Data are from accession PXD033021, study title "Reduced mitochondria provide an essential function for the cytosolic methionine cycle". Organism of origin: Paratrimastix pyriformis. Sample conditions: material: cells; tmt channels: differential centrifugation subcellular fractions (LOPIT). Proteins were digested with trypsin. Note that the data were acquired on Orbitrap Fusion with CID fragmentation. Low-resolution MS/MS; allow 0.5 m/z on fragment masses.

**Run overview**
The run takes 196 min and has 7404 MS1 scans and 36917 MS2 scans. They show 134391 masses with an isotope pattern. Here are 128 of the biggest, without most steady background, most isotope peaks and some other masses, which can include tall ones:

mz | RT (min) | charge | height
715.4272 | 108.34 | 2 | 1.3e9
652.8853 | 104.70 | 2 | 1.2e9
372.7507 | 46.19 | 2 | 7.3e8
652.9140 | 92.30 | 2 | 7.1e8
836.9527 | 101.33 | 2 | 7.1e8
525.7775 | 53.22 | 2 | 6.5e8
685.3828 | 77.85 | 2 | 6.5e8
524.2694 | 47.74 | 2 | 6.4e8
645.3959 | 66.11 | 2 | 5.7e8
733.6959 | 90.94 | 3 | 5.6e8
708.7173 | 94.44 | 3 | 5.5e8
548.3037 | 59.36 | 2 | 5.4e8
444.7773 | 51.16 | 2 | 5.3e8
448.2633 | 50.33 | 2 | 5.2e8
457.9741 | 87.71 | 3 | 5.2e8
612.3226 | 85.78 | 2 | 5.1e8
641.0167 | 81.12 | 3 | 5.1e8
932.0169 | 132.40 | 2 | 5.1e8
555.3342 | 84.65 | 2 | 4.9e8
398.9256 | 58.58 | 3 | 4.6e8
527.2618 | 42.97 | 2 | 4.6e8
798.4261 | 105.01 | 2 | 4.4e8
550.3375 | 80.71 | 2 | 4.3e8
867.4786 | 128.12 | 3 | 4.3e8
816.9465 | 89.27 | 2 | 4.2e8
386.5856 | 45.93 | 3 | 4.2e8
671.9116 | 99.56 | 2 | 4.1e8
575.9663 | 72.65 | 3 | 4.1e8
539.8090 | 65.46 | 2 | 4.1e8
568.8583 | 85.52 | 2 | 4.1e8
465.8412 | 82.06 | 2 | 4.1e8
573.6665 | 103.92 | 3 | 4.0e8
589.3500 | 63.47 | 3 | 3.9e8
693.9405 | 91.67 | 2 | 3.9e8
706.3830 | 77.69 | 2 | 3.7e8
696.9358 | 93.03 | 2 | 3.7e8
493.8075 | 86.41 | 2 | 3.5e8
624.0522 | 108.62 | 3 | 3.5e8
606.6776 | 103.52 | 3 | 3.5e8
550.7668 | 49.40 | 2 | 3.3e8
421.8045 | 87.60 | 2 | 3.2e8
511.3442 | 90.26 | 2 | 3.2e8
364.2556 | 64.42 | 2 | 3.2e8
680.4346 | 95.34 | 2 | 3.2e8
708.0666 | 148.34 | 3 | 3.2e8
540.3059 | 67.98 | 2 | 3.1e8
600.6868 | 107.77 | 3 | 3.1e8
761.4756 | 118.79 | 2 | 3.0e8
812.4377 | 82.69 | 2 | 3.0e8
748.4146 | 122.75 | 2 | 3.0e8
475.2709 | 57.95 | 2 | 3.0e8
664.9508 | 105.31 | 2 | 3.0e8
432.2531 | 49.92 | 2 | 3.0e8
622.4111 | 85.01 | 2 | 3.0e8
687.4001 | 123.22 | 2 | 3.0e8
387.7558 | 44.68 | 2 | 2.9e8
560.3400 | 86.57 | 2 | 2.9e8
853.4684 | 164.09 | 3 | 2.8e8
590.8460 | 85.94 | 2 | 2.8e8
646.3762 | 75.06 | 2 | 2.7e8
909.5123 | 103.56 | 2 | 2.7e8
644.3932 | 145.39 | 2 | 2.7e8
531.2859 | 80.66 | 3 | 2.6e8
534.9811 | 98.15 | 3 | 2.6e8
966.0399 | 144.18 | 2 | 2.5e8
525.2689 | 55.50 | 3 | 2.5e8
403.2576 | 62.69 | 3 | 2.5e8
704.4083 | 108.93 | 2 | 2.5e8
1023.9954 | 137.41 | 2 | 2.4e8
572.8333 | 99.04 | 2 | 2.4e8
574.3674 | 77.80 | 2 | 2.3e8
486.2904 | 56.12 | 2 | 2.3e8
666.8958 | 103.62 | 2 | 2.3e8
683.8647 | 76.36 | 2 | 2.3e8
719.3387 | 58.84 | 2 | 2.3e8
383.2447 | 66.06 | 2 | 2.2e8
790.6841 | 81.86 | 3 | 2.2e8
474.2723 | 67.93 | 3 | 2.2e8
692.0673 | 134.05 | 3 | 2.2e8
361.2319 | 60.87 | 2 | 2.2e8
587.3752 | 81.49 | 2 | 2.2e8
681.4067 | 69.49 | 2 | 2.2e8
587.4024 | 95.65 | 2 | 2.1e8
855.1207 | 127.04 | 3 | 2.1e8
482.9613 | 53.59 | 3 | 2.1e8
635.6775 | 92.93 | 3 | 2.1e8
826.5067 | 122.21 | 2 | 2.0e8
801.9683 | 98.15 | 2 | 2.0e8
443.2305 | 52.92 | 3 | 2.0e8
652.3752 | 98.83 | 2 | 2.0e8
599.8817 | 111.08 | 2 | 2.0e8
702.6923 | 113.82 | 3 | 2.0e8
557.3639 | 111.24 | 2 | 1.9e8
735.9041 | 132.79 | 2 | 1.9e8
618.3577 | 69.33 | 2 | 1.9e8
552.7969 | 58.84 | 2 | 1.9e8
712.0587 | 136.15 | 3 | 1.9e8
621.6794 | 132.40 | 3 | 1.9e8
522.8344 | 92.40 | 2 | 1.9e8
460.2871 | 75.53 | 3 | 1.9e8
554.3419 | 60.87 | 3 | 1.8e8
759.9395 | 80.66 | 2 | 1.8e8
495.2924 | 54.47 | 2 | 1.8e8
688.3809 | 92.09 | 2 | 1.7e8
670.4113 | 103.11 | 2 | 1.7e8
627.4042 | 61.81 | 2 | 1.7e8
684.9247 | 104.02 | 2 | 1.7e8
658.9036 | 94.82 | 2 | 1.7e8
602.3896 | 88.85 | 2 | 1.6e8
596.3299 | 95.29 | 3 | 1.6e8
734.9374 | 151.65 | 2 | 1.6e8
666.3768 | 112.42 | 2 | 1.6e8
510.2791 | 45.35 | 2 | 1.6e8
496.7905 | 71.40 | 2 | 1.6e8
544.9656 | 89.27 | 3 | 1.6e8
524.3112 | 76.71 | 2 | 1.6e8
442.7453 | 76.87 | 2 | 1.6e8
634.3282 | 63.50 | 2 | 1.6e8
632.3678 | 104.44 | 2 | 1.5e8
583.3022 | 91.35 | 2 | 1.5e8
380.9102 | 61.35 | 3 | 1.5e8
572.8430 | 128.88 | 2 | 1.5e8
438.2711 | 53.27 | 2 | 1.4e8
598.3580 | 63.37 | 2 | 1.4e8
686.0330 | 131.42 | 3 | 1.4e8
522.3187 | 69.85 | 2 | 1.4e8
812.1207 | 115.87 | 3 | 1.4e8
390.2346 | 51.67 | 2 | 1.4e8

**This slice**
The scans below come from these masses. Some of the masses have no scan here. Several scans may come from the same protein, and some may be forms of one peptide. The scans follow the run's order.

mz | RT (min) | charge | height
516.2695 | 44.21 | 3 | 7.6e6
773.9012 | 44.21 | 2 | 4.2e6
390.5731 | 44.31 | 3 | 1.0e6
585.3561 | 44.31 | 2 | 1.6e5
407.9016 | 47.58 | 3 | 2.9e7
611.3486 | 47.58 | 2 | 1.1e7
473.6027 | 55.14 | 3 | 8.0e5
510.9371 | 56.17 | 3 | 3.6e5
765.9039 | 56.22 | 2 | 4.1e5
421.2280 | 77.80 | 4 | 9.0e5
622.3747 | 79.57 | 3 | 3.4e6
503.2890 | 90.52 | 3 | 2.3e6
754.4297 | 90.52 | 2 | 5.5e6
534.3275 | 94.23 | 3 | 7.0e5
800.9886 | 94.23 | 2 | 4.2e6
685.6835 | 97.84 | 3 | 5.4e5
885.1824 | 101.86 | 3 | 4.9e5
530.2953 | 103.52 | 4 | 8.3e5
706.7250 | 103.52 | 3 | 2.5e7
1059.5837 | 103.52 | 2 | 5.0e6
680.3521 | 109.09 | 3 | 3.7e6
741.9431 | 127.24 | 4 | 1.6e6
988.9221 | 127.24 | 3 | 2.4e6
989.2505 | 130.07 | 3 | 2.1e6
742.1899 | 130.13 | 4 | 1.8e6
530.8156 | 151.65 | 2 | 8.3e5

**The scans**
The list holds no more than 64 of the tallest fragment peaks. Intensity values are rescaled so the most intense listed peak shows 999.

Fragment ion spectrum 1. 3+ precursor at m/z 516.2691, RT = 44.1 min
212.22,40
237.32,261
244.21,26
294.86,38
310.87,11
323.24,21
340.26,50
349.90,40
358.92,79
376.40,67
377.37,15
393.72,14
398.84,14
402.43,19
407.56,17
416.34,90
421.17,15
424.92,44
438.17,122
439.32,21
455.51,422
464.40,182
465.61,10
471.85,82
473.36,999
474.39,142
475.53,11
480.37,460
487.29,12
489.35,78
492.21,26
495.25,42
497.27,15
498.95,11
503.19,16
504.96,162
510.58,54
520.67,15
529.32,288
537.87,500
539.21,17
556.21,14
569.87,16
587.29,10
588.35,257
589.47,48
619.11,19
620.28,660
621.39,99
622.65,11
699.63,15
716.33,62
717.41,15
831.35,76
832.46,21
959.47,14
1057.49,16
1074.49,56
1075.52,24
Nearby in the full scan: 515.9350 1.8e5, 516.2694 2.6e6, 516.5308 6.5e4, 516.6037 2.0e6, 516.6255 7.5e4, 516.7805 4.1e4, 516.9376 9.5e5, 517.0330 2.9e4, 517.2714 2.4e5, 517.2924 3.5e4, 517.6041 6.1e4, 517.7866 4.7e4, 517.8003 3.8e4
Top hit: [TMT6plex]-M[Oxidation]DQPNQDPK[TMT6plex] - 99%
Interpreted peaks: 473.36 is y2+ | 620.28 is b3+ | 537.87 is b7++ | 480.37 is b6++ | 237.32 is y2++ | 588.35 is y3+ | 464.40 is y6++ | 474.39 is y2+ isotope | 621.39 is b3+ isotope | 416.34 is b5++ | 358.92 is y4++ | 831.35 is b5+ | 376.40 is y1+ | 716.33 is y4+ | 1074.49 is b7+ | 510.58 is p-H2O+++ | 589.47 is y3+ isotope | 294.86 is y3++ | 492.21 is b2+ | 1075.52 is b7+ isotope | 832.46 is b5+ isotope | 377.37 is y1+ isotope | 959.47 is b6+

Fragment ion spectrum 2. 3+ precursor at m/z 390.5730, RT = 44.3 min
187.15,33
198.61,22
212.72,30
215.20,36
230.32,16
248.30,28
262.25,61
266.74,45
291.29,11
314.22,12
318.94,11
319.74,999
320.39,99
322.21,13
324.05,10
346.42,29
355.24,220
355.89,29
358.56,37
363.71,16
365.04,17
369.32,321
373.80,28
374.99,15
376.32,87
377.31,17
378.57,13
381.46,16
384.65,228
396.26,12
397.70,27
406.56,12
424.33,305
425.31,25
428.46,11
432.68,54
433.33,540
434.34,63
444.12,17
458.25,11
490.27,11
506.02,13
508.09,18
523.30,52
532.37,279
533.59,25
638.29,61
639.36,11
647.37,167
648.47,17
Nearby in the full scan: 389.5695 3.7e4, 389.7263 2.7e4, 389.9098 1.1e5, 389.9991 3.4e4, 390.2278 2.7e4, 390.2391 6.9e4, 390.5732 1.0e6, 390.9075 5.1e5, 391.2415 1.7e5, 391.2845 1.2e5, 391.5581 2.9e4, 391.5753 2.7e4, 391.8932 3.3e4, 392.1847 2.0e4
Top hit: [TMT6plex]-GHVDVGK[TMT6plex] - 99%
Interpreted peaks: 319.74 is b4++ | 433.33 is y2+ | 369.32 is b5++ | 424.33 is b2+ | 532.37 is y3+ | 384.65 is p-H2O+++ | 647.37 is y4+ | 376.32 is y1+ | 434.34 is y2+ isotope | 262.25 is b3++ | 638.29 is b4+ | 523.30 is b3+ | 266.74 is y3++ | 212.72 is b2++ | 373.80 is y5++ | 397.70 is b6++ | 425.31 is b2+ isotope | 648.47 is y4+ isotope | 377.31 is y1+ isotope | 639.36 is b4+ isotope

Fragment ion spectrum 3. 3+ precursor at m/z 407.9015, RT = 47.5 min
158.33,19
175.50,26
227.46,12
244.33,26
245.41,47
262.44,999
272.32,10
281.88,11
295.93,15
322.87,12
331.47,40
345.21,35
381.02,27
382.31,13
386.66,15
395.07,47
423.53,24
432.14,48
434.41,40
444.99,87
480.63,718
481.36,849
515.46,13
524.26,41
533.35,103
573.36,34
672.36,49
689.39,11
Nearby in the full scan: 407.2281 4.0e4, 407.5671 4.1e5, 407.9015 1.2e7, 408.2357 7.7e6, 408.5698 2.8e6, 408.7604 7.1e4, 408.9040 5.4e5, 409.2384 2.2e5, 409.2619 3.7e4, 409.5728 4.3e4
Top hit: [TMT6plex]-RGFVVGDSR - 99%
Interpreted peaks: 262.44 is y2+ | 480.63 is b7++ | 533.35 is y5+ | 245.41 is y2-NH3+ | 395.07 is b5++ | 434.41 is y4+ | 175.50 is y1+ | 244.33 is y2-H2O+ | 423.53 is b6++

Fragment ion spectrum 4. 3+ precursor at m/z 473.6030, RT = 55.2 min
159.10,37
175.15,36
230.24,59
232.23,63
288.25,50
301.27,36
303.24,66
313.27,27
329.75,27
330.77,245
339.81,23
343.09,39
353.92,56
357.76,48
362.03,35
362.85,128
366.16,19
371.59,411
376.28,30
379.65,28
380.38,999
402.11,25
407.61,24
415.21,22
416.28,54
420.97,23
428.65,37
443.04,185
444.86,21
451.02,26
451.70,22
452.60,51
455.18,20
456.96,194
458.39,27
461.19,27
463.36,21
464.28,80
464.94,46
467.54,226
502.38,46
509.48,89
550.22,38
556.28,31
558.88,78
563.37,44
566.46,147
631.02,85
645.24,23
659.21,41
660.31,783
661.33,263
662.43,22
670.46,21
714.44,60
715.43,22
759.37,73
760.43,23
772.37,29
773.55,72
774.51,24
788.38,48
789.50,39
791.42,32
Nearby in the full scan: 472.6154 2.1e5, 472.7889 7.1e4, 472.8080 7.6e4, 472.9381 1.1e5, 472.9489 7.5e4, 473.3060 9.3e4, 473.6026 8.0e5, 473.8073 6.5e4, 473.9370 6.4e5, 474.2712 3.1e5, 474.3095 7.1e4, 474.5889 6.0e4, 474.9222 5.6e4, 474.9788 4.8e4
Top hit: TGENK[TMT6plex]PFLGAR - 99%
Interpreted peaks: 380.38 is b5++ | 660.31 is y6+ | 371.59 is b5-H2O++ or b5-NH3++ | 661.33 is y6+ isotope | 330.77 is y6++ | 467.54 is p-H2O+++ | 566.46 is y8++ | 509.48 is y7++ | 631.02 is y9++ | 759.37 is b5+ | 303.24 is y3+ | 416.28 is y4+ | 288.25 is b3+ | 563.37 is y5+ | 159.10 is b2+ | 175.15 is y1+ | 402.11 is b4+ | 760.43 is b5+ isotope

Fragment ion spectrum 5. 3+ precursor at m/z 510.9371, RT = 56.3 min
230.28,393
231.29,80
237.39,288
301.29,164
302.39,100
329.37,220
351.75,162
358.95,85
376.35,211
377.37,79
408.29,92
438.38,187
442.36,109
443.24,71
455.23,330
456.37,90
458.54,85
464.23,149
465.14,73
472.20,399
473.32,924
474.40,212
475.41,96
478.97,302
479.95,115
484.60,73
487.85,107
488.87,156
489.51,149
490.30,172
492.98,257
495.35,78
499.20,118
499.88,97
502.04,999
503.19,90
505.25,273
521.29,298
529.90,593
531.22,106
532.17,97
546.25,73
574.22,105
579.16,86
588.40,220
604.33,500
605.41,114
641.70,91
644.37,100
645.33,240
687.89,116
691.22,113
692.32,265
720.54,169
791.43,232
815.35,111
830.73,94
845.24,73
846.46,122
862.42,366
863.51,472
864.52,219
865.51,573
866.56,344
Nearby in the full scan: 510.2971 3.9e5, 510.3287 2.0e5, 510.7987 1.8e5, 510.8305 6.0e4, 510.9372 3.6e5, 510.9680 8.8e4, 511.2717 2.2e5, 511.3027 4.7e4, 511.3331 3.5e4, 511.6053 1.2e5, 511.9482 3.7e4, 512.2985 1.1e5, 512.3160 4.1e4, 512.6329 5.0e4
Against scan 1, the neutral mass is about 16.00 Da lighter. Shared peaks include scan 1's y1+, y2+, y2++, y3+, y4++ and y6++. Shifted by that mass, divided by the ion's charge: that scan's b3+ to 604.33, b5+ to 815.35, b5++ to 408.29, b6++ to 472.20, b7++ to 529.90.
Top hit: [TMT6plex]-MDQPNQDPK[TMT6plex] - 99%
Interpreted peaks: 473.32 is y2+ | 529.90 is b7++ | 604.33 is b3+ | 472.20 is b6++ | 455.23 is y2-H2O+ or y6-H2O++ | 237.39 is y2++ | 505.25 is p-H2O+++ | 588.40 is y3+ | 474.40 is y2+ isotope | 376.35 is y1+ | 464.23 is y6++ | 605.41 is b3+ isotope | 815.35 is b5+ | 408.29 is b5++ | 358.95 is y4++

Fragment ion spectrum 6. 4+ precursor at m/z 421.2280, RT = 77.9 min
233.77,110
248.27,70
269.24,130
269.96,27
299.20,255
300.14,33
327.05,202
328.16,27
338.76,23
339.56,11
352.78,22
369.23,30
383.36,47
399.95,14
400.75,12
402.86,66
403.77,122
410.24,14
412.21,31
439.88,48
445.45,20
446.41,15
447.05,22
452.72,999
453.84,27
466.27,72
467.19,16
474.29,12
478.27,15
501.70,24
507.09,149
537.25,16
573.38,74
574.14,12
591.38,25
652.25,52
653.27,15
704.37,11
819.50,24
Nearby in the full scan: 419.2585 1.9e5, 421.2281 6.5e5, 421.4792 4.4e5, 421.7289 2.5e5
Top hit: [TMT6plex]-YYFTIIDAPGHR - 99%
Interpreted peaks: 327.05 is y6++ | 507.09 is b6-H2O++ | 269.24 is y5++ | 233.77 is y4++ | 573.38 is b7++ | 466.27 is y4+ | 652.25 is y6+ | 439.88 is y8++ | 383.36 is y7++ | 369.23 is y3+ | 467.19 is y4+ isotope | 653.27 is y6+ isotope

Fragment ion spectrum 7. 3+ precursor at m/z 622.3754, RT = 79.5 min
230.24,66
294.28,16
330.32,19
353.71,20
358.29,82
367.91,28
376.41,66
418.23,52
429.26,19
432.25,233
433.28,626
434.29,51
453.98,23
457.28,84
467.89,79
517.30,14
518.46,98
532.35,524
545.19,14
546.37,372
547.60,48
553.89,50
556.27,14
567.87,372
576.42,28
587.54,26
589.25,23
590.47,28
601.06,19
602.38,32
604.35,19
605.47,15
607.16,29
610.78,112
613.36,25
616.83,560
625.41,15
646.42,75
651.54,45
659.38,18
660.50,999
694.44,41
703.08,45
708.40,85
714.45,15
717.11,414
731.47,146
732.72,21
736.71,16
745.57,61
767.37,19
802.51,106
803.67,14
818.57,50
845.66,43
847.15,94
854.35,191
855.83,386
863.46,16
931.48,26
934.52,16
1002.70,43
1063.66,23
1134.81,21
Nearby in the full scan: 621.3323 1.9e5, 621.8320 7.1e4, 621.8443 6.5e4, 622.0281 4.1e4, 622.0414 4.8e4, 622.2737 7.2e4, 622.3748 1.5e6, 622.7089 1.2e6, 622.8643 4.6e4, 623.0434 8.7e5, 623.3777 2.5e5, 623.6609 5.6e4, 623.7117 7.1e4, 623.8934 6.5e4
Top hit: [TMT6plex]-K[TMT6plex]FEAEANAIGK[TMT6plex] - 99%
Interpreted peaks: 660.50 is b8++ | 433.28 is y2+ | 532.35 is b5++ | 717.11 is b9++ | 546.37 is y3+ | 567.87 is b6++ | 432.25 is b3++ | 731.47 is y5+ | 802.51 is y6+ | 708.40 is b9-NH3++ or b9-H2O++ | 457.28 is y7-H2O++ | 358.29 is y1-H2O+ | 467.89 is b4++ | 376.41 is y1+ | 745.57 is b10++ | 434.29 is y2+ isotope | 651.54 is b8-H2O++ | 1002.70 is y8+ | 367.91 is b2++ | 587.54 is b1+ | 931.48 is y7+ | 1063.66 is b5+ | 1134.81 is b6+ | 803.67 is y6+ isotope

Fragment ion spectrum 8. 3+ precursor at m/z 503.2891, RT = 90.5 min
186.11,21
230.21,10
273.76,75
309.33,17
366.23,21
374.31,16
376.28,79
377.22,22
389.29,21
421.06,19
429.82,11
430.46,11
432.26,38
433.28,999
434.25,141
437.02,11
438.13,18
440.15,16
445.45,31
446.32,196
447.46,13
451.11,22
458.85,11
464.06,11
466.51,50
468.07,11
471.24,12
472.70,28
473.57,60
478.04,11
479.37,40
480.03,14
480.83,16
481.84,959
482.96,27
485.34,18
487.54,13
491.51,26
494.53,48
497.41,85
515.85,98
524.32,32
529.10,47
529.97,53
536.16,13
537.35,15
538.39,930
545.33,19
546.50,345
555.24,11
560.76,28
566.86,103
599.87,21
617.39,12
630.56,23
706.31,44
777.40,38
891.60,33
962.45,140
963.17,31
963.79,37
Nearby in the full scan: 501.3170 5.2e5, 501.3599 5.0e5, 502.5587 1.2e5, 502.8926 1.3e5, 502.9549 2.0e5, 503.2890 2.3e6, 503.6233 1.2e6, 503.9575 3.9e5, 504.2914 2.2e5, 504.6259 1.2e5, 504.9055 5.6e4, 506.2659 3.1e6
Against scan 7, this peptide measures about 357.26 Da lighter. The peaks in common include scan 7's y1+, y2+ and y3+. Shifted by that mass, divided by the ion's charge: scan 7's b5+ to 706.31 (b4+ here), b6+ to 777.40 (b5+ here), b6++ to 389.29 (b5++ here), b8++ to 481.84 (b7++ here), b9++ to 538.39 (b8++ here).
Top hit: [TMT6plex]-FEAEANAIGK[TMT6plex] - 99%
Interpreted peaks: 433.28 is y2+ | 481.84 is b7++ | 538.39 is b8++ | 546.50 is y3+ | 446.32 is b6++ | 434.25 is y2+ isotope | 962.45 is b7+ | 497.41 is p-H2O+++ | 376.28 is y1+ | 273.76 is y3++ | 466.51 is y7++ | 706.31 is b4+ | 777.40 is b5+ | 472.70 is b7-H2O++ | 389.29 is b5++ | 366.23 is y5++

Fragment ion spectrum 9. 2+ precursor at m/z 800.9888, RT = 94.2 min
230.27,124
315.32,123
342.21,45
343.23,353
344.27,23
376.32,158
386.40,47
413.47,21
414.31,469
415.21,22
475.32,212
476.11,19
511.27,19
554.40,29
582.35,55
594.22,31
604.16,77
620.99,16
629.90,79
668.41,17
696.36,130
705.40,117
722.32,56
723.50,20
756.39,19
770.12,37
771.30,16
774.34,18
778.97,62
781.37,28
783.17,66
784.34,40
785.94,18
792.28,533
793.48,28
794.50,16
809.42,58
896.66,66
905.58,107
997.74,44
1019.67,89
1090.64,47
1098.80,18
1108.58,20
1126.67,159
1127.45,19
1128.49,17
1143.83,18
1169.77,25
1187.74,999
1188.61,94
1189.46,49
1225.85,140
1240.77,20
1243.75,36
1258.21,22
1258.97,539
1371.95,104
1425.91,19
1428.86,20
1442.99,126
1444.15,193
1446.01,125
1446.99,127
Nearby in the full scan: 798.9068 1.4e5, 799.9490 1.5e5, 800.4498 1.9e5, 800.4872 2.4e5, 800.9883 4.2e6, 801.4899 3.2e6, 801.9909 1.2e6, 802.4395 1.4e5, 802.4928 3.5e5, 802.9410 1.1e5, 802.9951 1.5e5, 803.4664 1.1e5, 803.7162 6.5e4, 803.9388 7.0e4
Top hit: [TMT6plex]-IAPANLSTEVK[TMT6plex] - 99%
Interpreted peaks: 1187.74 is y9+ | 1258.97 is y10+ | 792.28 is p-H2O++ | 414.31 is b2+ | 343.23 is b1+ | 475.32 is y2+ | 1126.67 is b9+ | 376.32 is y1+ | 1225.85 is b10+ | 696.36 is b5+ | 315.32 is a1+ | 705.40 is y4+ | 905.58 is y6+ | 1188.61 is y9+ isotope | 1019.67 is y7+ | 629.90 is y10++ | 896.66 is b7+ | 809.42 is b6+ | 582.35 is b4+ | 1090.64 is y8+ | 386.40 is a2+ | 997.74 is b8+ | 554.40 is a4+ | 1169.77 is y9-H2O+ | 415.21 is b2+ isotope | 1108.58 is b9-H2O+ | 1240.77 is y10-H2O+

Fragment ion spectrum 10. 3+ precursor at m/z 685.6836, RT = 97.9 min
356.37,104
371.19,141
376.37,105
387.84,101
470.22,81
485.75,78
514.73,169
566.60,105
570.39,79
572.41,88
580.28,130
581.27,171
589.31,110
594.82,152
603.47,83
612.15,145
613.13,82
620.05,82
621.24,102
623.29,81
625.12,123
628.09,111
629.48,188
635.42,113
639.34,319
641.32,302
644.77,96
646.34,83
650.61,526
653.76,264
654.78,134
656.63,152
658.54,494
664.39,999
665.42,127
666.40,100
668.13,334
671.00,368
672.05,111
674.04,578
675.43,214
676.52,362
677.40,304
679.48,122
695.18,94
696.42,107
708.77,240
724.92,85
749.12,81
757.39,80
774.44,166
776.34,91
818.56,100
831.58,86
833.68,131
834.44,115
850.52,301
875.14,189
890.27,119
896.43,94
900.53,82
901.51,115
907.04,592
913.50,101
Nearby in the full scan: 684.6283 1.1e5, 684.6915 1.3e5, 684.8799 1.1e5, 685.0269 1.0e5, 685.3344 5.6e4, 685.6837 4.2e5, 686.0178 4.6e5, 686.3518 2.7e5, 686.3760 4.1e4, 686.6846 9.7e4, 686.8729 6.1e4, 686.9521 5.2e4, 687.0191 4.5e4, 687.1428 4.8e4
Top hit: [TMT6plex]-FVAQVMIM[Oxidation]NHPGEIHS - 75%; alternatively [TMT6plex]-FVAQVM[Oxidation]IMNHPGEIHS - 25%
Interpreted peaks (first sequence): 907.04 is b14++ | 639.34 is y6+ | 641.32 is y11++ | 850.52 is b13++ | 675.43 is b4+ | 774.44 is b5+ | 356.37 is y3+ | 776.34 is y7+

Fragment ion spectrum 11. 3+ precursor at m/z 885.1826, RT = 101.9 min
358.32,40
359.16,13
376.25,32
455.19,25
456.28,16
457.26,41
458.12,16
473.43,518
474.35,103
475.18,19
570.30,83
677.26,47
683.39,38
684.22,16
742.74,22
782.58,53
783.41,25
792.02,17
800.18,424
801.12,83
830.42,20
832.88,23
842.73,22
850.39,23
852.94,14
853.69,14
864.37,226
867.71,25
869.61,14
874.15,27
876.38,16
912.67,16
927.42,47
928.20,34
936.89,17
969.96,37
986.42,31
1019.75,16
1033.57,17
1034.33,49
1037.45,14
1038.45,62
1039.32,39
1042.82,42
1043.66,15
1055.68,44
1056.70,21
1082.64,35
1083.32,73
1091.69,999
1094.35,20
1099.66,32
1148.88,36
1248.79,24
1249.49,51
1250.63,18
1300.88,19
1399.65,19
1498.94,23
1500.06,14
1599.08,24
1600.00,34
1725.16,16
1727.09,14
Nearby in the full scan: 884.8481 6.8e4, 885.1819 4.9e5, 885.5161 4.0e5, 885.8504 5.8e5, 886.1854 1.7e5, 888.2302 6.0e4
Against scan 5, the neutral mass is about 1122.74 Da heavier. The peaks in common include that scan's y1+ and y2+. Moved by the same mass: scan 5's b3+ to 1727.09 (b11+ here).
Top hit: [TMT6plex]-QVILVVNK[TMT6plex]MDQPNQDPK[TMT6plex] - 99%
Interpreted peaks: 473.43 is y2+ | 800.18 is b10++ | 864.37 is b11++ | 474.35 is y2+ isotope | 570.30 is b3+ or y3-H2O+ | 1038.45 is y7-NH3+ | 782.58 is b5+ | 677.26 is b8++ | 927.42 is y6+ | 1055.68 is y7+ | 1042.82 is y14++ | 457.26 is b2+ | 1039.32 is y7-NH3+ isotope | 683.39 is b4+ | 1148.88 is y16++ | 376.25 is y1+ | 986.42 is y13++ | 783.41 is b5+ isotope | 1599.08 is b10+ | 742.74 is b9++ | 1056.70 is y7+ isotope | 684.22 is b4+ isotope | 458.12 is b2+ isotope | 1727.09 is b11+

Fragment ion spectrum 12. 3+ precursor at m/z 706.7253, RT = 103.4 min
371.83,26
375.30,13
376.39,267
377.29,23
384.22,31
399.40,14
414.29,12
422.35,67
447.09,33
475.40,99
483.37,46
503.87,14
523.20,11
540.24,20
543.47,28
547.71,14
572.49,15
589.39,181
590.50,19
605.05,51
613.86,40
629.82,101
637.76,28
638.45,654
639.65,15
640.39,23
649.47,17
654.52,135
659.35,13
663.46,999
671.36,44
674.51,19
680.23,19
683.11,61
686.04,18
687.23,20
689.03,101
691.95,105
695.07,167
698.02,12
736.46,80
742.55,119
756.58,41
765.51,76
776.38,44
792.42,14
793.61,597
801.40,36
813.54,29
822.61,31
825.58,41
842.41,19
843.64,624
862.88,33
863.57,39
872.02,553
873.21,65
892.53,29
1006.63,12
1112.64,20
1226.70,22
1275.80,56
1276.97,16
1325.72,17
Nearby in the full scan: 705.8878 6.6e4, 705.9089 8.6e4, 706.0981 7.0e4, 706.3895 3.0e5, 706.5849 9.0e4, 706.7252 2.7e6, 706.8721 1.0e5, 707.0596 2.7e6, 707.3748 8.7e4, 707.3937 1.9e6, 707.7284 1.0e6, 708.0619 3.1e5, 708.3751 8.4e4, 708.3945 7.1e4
Top hit: [TMT6plex]-ALEQATPGDNVGFNVK[TMT6plex] - 99%
Interpreted peaks: 663.46 is b11++ | 638.45 is y10++ | 843.64 is b6+ | 793.61 is y5+ | 872.02 is b15++ | 376.39 is y1+ | 589.39 is y3+ | 654.52 is b11-H2O++ or b4-NH3+ | 742.55 is b5+ | 691.95 is b12++ | 629.82 is y10-H2O++ or y10-NH3++ | 689.03 is y11++ | 475.40 is y2+ | 736.46 is y4+ | 765.51 is b13++ | 683.11 is b12-H2O++ | 1275.80 is y10+ | 605.05 is b10-H2O++ | 671.36 is b4+ | 825.58 is b6-H2O+ | 756.58 is b13-H2O++ | 613.86 is b10++ | 447.09 is y6++ | 822.61 is b14++ | 813.54 is b14-H2O++ | 892.53 is y6+ | 543.47 is b3+ | 377.29 is y1+ isotope | 1226.70 is b10+ | 1112.64 is b9+ | 590.50 is y3+ isotope | 1276.97 is y10+ isotope

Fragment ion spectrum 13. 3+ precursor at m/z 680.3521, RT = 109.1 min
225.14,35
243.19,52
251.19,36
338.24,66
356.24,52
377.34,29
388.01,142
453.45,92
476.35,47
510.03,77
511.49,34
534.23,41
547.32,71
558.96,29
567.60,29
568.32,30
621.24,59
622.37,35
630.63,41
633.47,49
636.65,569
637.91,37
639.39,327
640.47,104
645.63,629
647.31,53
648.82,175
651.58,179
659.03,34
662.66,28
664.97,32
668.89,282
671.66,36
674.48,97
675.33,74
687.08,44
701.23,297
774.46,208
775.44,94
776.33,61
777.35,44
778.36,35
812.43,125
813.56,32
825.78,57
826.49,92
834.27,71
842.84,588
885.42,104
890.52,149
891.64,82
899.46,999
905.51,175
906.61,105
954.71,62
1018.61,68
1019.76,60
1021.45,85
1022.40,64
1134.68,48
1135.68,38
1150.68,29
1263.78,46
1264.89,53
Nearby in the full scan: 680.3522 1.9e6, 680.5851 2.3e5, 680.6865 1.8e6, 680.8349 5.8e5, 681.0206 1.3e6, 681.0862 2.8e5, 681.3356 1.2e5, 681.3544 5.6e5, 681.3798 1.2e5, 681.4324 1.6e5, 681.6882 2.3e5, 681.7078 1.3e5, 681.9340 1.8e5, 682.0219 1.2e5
Top hit: [TMT6plex]-FVAQVMIMNHPGEIHS - 99%
Interpreted peaks: 899.46 is b14++ | 645.63 is b15+++ | 842.84 is b13++ | 639.39 is y6+ | 701.23 is b10++ | 774.46 is b5+ | 905.51 is b6+ | 906.61 is b6+ isotope | 640.47 is y6+ isotope | 775.44 is b5+ isotope | 453.45 is b6++ | 1021.45 is y9+ | 547.32 is b3+ | 1018.61 is b7+ | 1022.40 is y9+ isotope | 621.24 is y6-H2O+ | 356.24 is y3+ | 633.47 is y11++ | 1134.68 is y10+ | 476.35 is b2+ | 1263.78 is b9+ | 1135.68 is y10+ isotope | 225.14 is y2-H2O+ | 377.34 is b1+

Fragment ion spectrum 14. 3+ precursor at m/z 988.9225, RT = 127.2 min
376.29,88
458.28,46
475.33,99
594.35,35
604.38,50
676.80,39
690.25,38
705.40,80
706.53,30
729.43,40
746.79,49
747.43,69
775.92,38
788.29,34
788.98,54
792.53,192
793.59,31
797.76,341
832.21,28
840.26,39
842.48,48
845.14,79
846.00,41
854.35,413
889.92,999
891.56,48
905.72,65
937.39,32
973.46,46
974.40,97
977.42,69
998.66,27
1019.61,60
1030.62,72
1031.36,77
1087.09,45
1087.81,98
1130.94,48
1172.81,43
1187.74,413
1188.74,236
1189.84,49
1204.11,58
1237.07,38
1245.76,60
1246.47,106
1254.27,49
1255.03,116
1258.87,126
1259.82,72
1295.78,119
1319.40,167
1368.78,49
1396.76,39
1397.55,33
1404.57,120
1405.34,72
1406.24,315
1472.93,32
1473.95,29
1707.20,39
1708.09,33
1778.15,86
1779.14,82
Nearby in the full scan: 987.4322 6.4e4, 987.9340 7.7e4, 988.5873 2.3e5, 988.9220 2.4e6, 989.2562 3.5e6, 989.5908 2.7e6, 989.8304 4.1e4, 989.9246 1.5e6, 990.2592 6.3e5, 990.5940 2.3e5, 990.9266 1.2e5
Compared with scan 9, the neutral mass is about 1363.78 Da heavier. Recurring here: that scan's y1+, y2+, y4+, y6+, y7+, y9+ and y10+. Shifted by that mass: scan 9's b1+ to 1707.20 (b14+ here), b2+ to 1778.15 (b15+ here).
Top hit: [TMT6plex]-VETGILRPGQVITIAPANLSTEVK[TMT6plex] - 99%
Interpreted peaks: 889.92 is b15++ | 854.35 is b14++ | 1187.74 is y9+ | 797.76 is b13++ | 1188.74 is y9+ isotope | 792.53 is y5+ | 1258.87 is y10+ | 475.33 is y2+ | 376.29 is y1+ | 1778.15 is b15+ | 1779.14 is b15+ isotope | 705.40 is y4+ | 845.14 is b14-H2O++ | 1030.62 is b18++ | 1259.82 is y10+ isotope | 905.72 is y6+ | 1019.61 is y7+ | 604.38 is y3+ | 1254.27 is y22++ | 842.48 is b6+ | 1130.94 is b20++ | 458.28 is b2+ | 729.43 is b5+ | 1707.20 is b14+ | 594.35 is y9++ | 1708.09 is b14+ isotope | 1472.93 is y12+ | 706.53 is y4+ isotope | 1473.95 is y12+ isotope | 998.66 is b7+

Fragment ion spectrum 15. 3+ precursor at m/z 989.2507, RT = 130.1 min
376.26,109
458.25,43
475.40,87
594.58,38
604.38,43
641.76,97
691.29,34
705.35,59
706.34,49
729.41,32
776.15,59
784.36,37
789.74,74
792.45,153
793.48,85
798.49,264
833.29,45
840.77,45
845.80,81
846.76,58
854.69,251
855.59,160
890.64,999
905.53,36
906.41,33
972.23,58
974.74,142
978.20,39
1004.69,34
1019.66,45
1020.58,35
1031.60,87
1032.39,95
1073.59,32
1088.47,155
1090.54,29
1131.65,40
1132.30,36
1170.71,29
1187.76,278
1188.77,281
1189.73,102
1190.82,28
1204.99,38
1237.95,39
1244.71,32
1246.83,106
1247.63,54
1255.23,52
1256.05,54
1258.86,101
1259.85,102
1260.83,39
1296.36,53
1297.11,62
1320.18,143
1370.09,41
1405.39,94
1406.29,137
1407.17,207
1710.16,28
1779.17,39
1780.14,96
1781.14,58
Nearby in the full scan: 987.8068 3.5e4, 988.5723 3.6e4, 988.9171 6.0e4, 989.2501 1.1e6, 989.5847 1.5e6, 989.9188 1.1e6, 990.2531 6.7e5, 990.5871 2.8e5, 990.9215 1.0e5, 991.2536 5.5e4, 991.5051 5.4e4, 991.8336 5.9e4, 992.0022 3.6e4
Against scan 14, the neutral mass is about 0.98 Da heavier. Shared peaks include scan 14's y3+, y4+, y5+, y6+, y7+, y9+, y9++ and y10+.
Top hit: [TMT6plex]-VETGILRPGQ[Deamidated]VITIAPANLSTEVK[TMT6plex] - 90%
Interpreted peaks: 1187.76 is y9+ | 854.69 is b14++ | 792.45 is y5+ | 376.26 is y1+ | 1258.86 is y10+ | 641.76 is b10++ | 475.40 is y2+ | 845.80 is b14-H2O++ | 705.35 is y4+ | 1019.66 is y7+ | 458.25 is b2+ | 604.38 is y3+ | 1779.17 is b15+ | 594.58 is y9++ | 905.53 is y6+ | 1020.58 is y7+ isotope | 729.41 is b5+ | 1073.59 is y8-NH3+ | 1170.71 is y9-NH3+ | 1090.54 is y8+

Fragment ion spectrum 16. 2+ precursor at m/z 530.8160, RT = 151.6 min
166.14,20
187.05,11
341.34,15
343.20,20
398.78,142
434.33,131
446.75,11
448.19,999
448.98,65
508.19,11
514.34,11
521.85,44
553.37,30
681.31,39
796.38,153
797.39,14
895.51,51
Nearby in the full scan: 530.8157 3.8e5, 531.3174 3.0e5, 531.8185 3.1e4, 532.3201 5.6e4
Top hit: [TMT6plex]-LPIQDVF - 99%
Interpreted peaks: 796.38 is b5+ | 895.51 is b6+ | 521.85 is p-H2O++ | 681.31 is b4+ | 553.37 is b3+ | 343.20 is b1+ | 166.14 is y1+ | 797.39 is b5+ isotope | 508.19 is y4+

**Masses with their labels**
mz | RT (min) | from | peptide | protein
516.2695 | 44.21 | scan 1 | [TMT6plex]-M[Oxidation]DQPNQDPK[TMT6plex] | Elongation factor 1-alpha (A0ABQ8UB07)
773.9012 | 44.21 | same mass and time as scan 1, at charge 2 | [TMT6plex]-M[Oxidation]DQPNQDPK[TMT6plex] | Elongation factor 1-alpha (A0ABQ8UB07)
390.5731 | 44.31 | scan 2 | [TMT6plex]-GHVDVGK[TMT6plex] | Elongation factor 1-alpha (A0ABQ8UB07)
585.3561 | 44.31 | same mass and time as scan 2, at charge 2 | [TMT6plex]-GHVDVGK[TMT6plex] | Elongation factor 1-alpha (A0ABQ8UB07)
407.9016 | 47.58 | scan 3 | [TMT6plex]-RGFVVGDSR | Elongation factor 1-alpha (A0ABQ8UB07)
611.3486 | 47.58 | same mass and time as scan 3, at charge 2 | [TMT6plex]-RGFVVGDSR | Elongation factor 1-alpha (A0ABQ8UB07)
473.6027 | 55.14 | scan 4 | TGENK[TMT6plex]PFLGAR | Elongation factor 1-alpha (A0ABQ8UB07)
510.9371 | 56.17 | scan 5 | [TMT6plex]-MDQPNQDPK[TMT6plex] | Elongation factor 1-alpha (A0ABQ8UB07)
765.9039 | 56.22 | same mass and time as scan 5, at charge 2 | [TMT6plex]-MDQPNQDPK[TMT6plex] | Elongation factor 1-alpha (A0ABQ8UB07)
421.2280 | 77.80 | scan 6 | [TMT6plex]-YYFTIIDAPGHR | Elongation factor 1-alpha (A0ABQ8UB07)
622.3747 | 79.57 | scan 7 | [TMT6plex]-K[TMT6plex]FEAEANAIGK[TMT6plex] | Elongation factor 1-alpha (A0ABQ8UB07)
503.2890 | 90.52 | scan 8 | [TMT6plex]-FEAEANAIGK[TMT6plex] | Elongation factor 1-alpha (A0ABQ8UB07)
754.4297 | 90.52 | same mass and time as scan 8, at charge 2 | [TMT6plex]-FEAEANAIGK[TMT6plex] | Elongation factor 1-alpha (A0ABQ8UB07)
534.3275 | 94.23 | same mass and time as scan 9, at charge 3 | [TMT6plex]-IAPANLSTEVK[TMT6plex] | Elongation factor 1-alpha (A0ABQ8UB07)
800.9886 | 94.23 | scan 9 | [TMT6plex]-IAPANLSTEVK[TMT6plex] | Elongation factor 1-alpha (A0ABQ8UB07)
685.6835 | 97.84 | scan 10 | [TMT6plex]-FVAQVMIM[Oxidation]NHPGEIHS (site uncertain) | Elongation factor 1-alpha (A0ABQ8UB07)
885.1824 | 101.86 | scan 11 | [TMT6plex]-QVILVVNK[TMT6plex]MDQPNQDPK[TMT6plex] | Elongation factor 1-alpha (A0ABQ8UB07)
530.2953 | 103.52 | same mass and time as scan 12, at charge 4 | [TMT6plex]-ALEQATPGDNVGFNVK[TMT6plex] | Elongation factor 1-alpha (A0ABQ8UB07)
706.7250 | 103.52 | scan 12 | [TMT6plex]-ALEQATPGDNVGFNVK[TMT6plex] | Elongation factor 1-alpha (A0ABQ8UB07)
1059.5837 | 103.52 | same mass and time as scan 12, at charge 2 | [TMT6plex]-ALEQATPGDNVGFNVK[TMT6plex] | Elongation factor 1-alpha (A0ABQ8UB07)
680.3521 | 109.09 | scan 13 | [TMT6plex]-FVAQVMIMNHPGEIHS | Elongation factor 1-alpha (A0ABQ8UB07)
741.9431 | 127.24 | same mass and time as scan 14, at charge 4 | [TMT6plex]-VETGILRPGQVITIAPANLSTEVK[TMT6plex] | Elongation factor 1-alpha (A0ABQ8UB07)
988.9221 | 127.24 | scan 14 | [TMT6plex]-VETGILRPGQVITIAPANLSTEVK[TMT6plex] | Elongation factor 1-alpha (A0ABQ8UB07)
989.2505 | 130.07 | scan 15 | [TMT6plex]-VETGILRPGQ[Deamidated]VITIAPANLSTEVK[TMT6plex] | Elongation factor 1-alpha (A0ABQ8UB07)
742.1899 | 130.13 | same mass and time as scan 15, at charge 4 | [TMT6plex]-VETGILRPGQ[Deamidated]VITIAPANLSTEVK[TMT6plex] | Elongation factor 1-alpha (A0ABQ8UB07)
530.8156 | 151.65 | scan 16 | [TMT6plex]-LPIQDVF | Elongation factor 1-alpha (A0ABQ8UB07)

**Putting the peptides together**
- Scans 1, 2, 3, 4, 5, 6, 7, 8, 9, 10, 11, 12, 13, 14, 15 and 16: 13 peptides of Elongation factor 1-alpha (PAPYR_8223, A0ABQ8UB07). These scans cover residues 14-20, 41-51, 85-96, 147-174, 244-250, 263-286, 294-309, 318-326 and 336-351 of its 455 residues.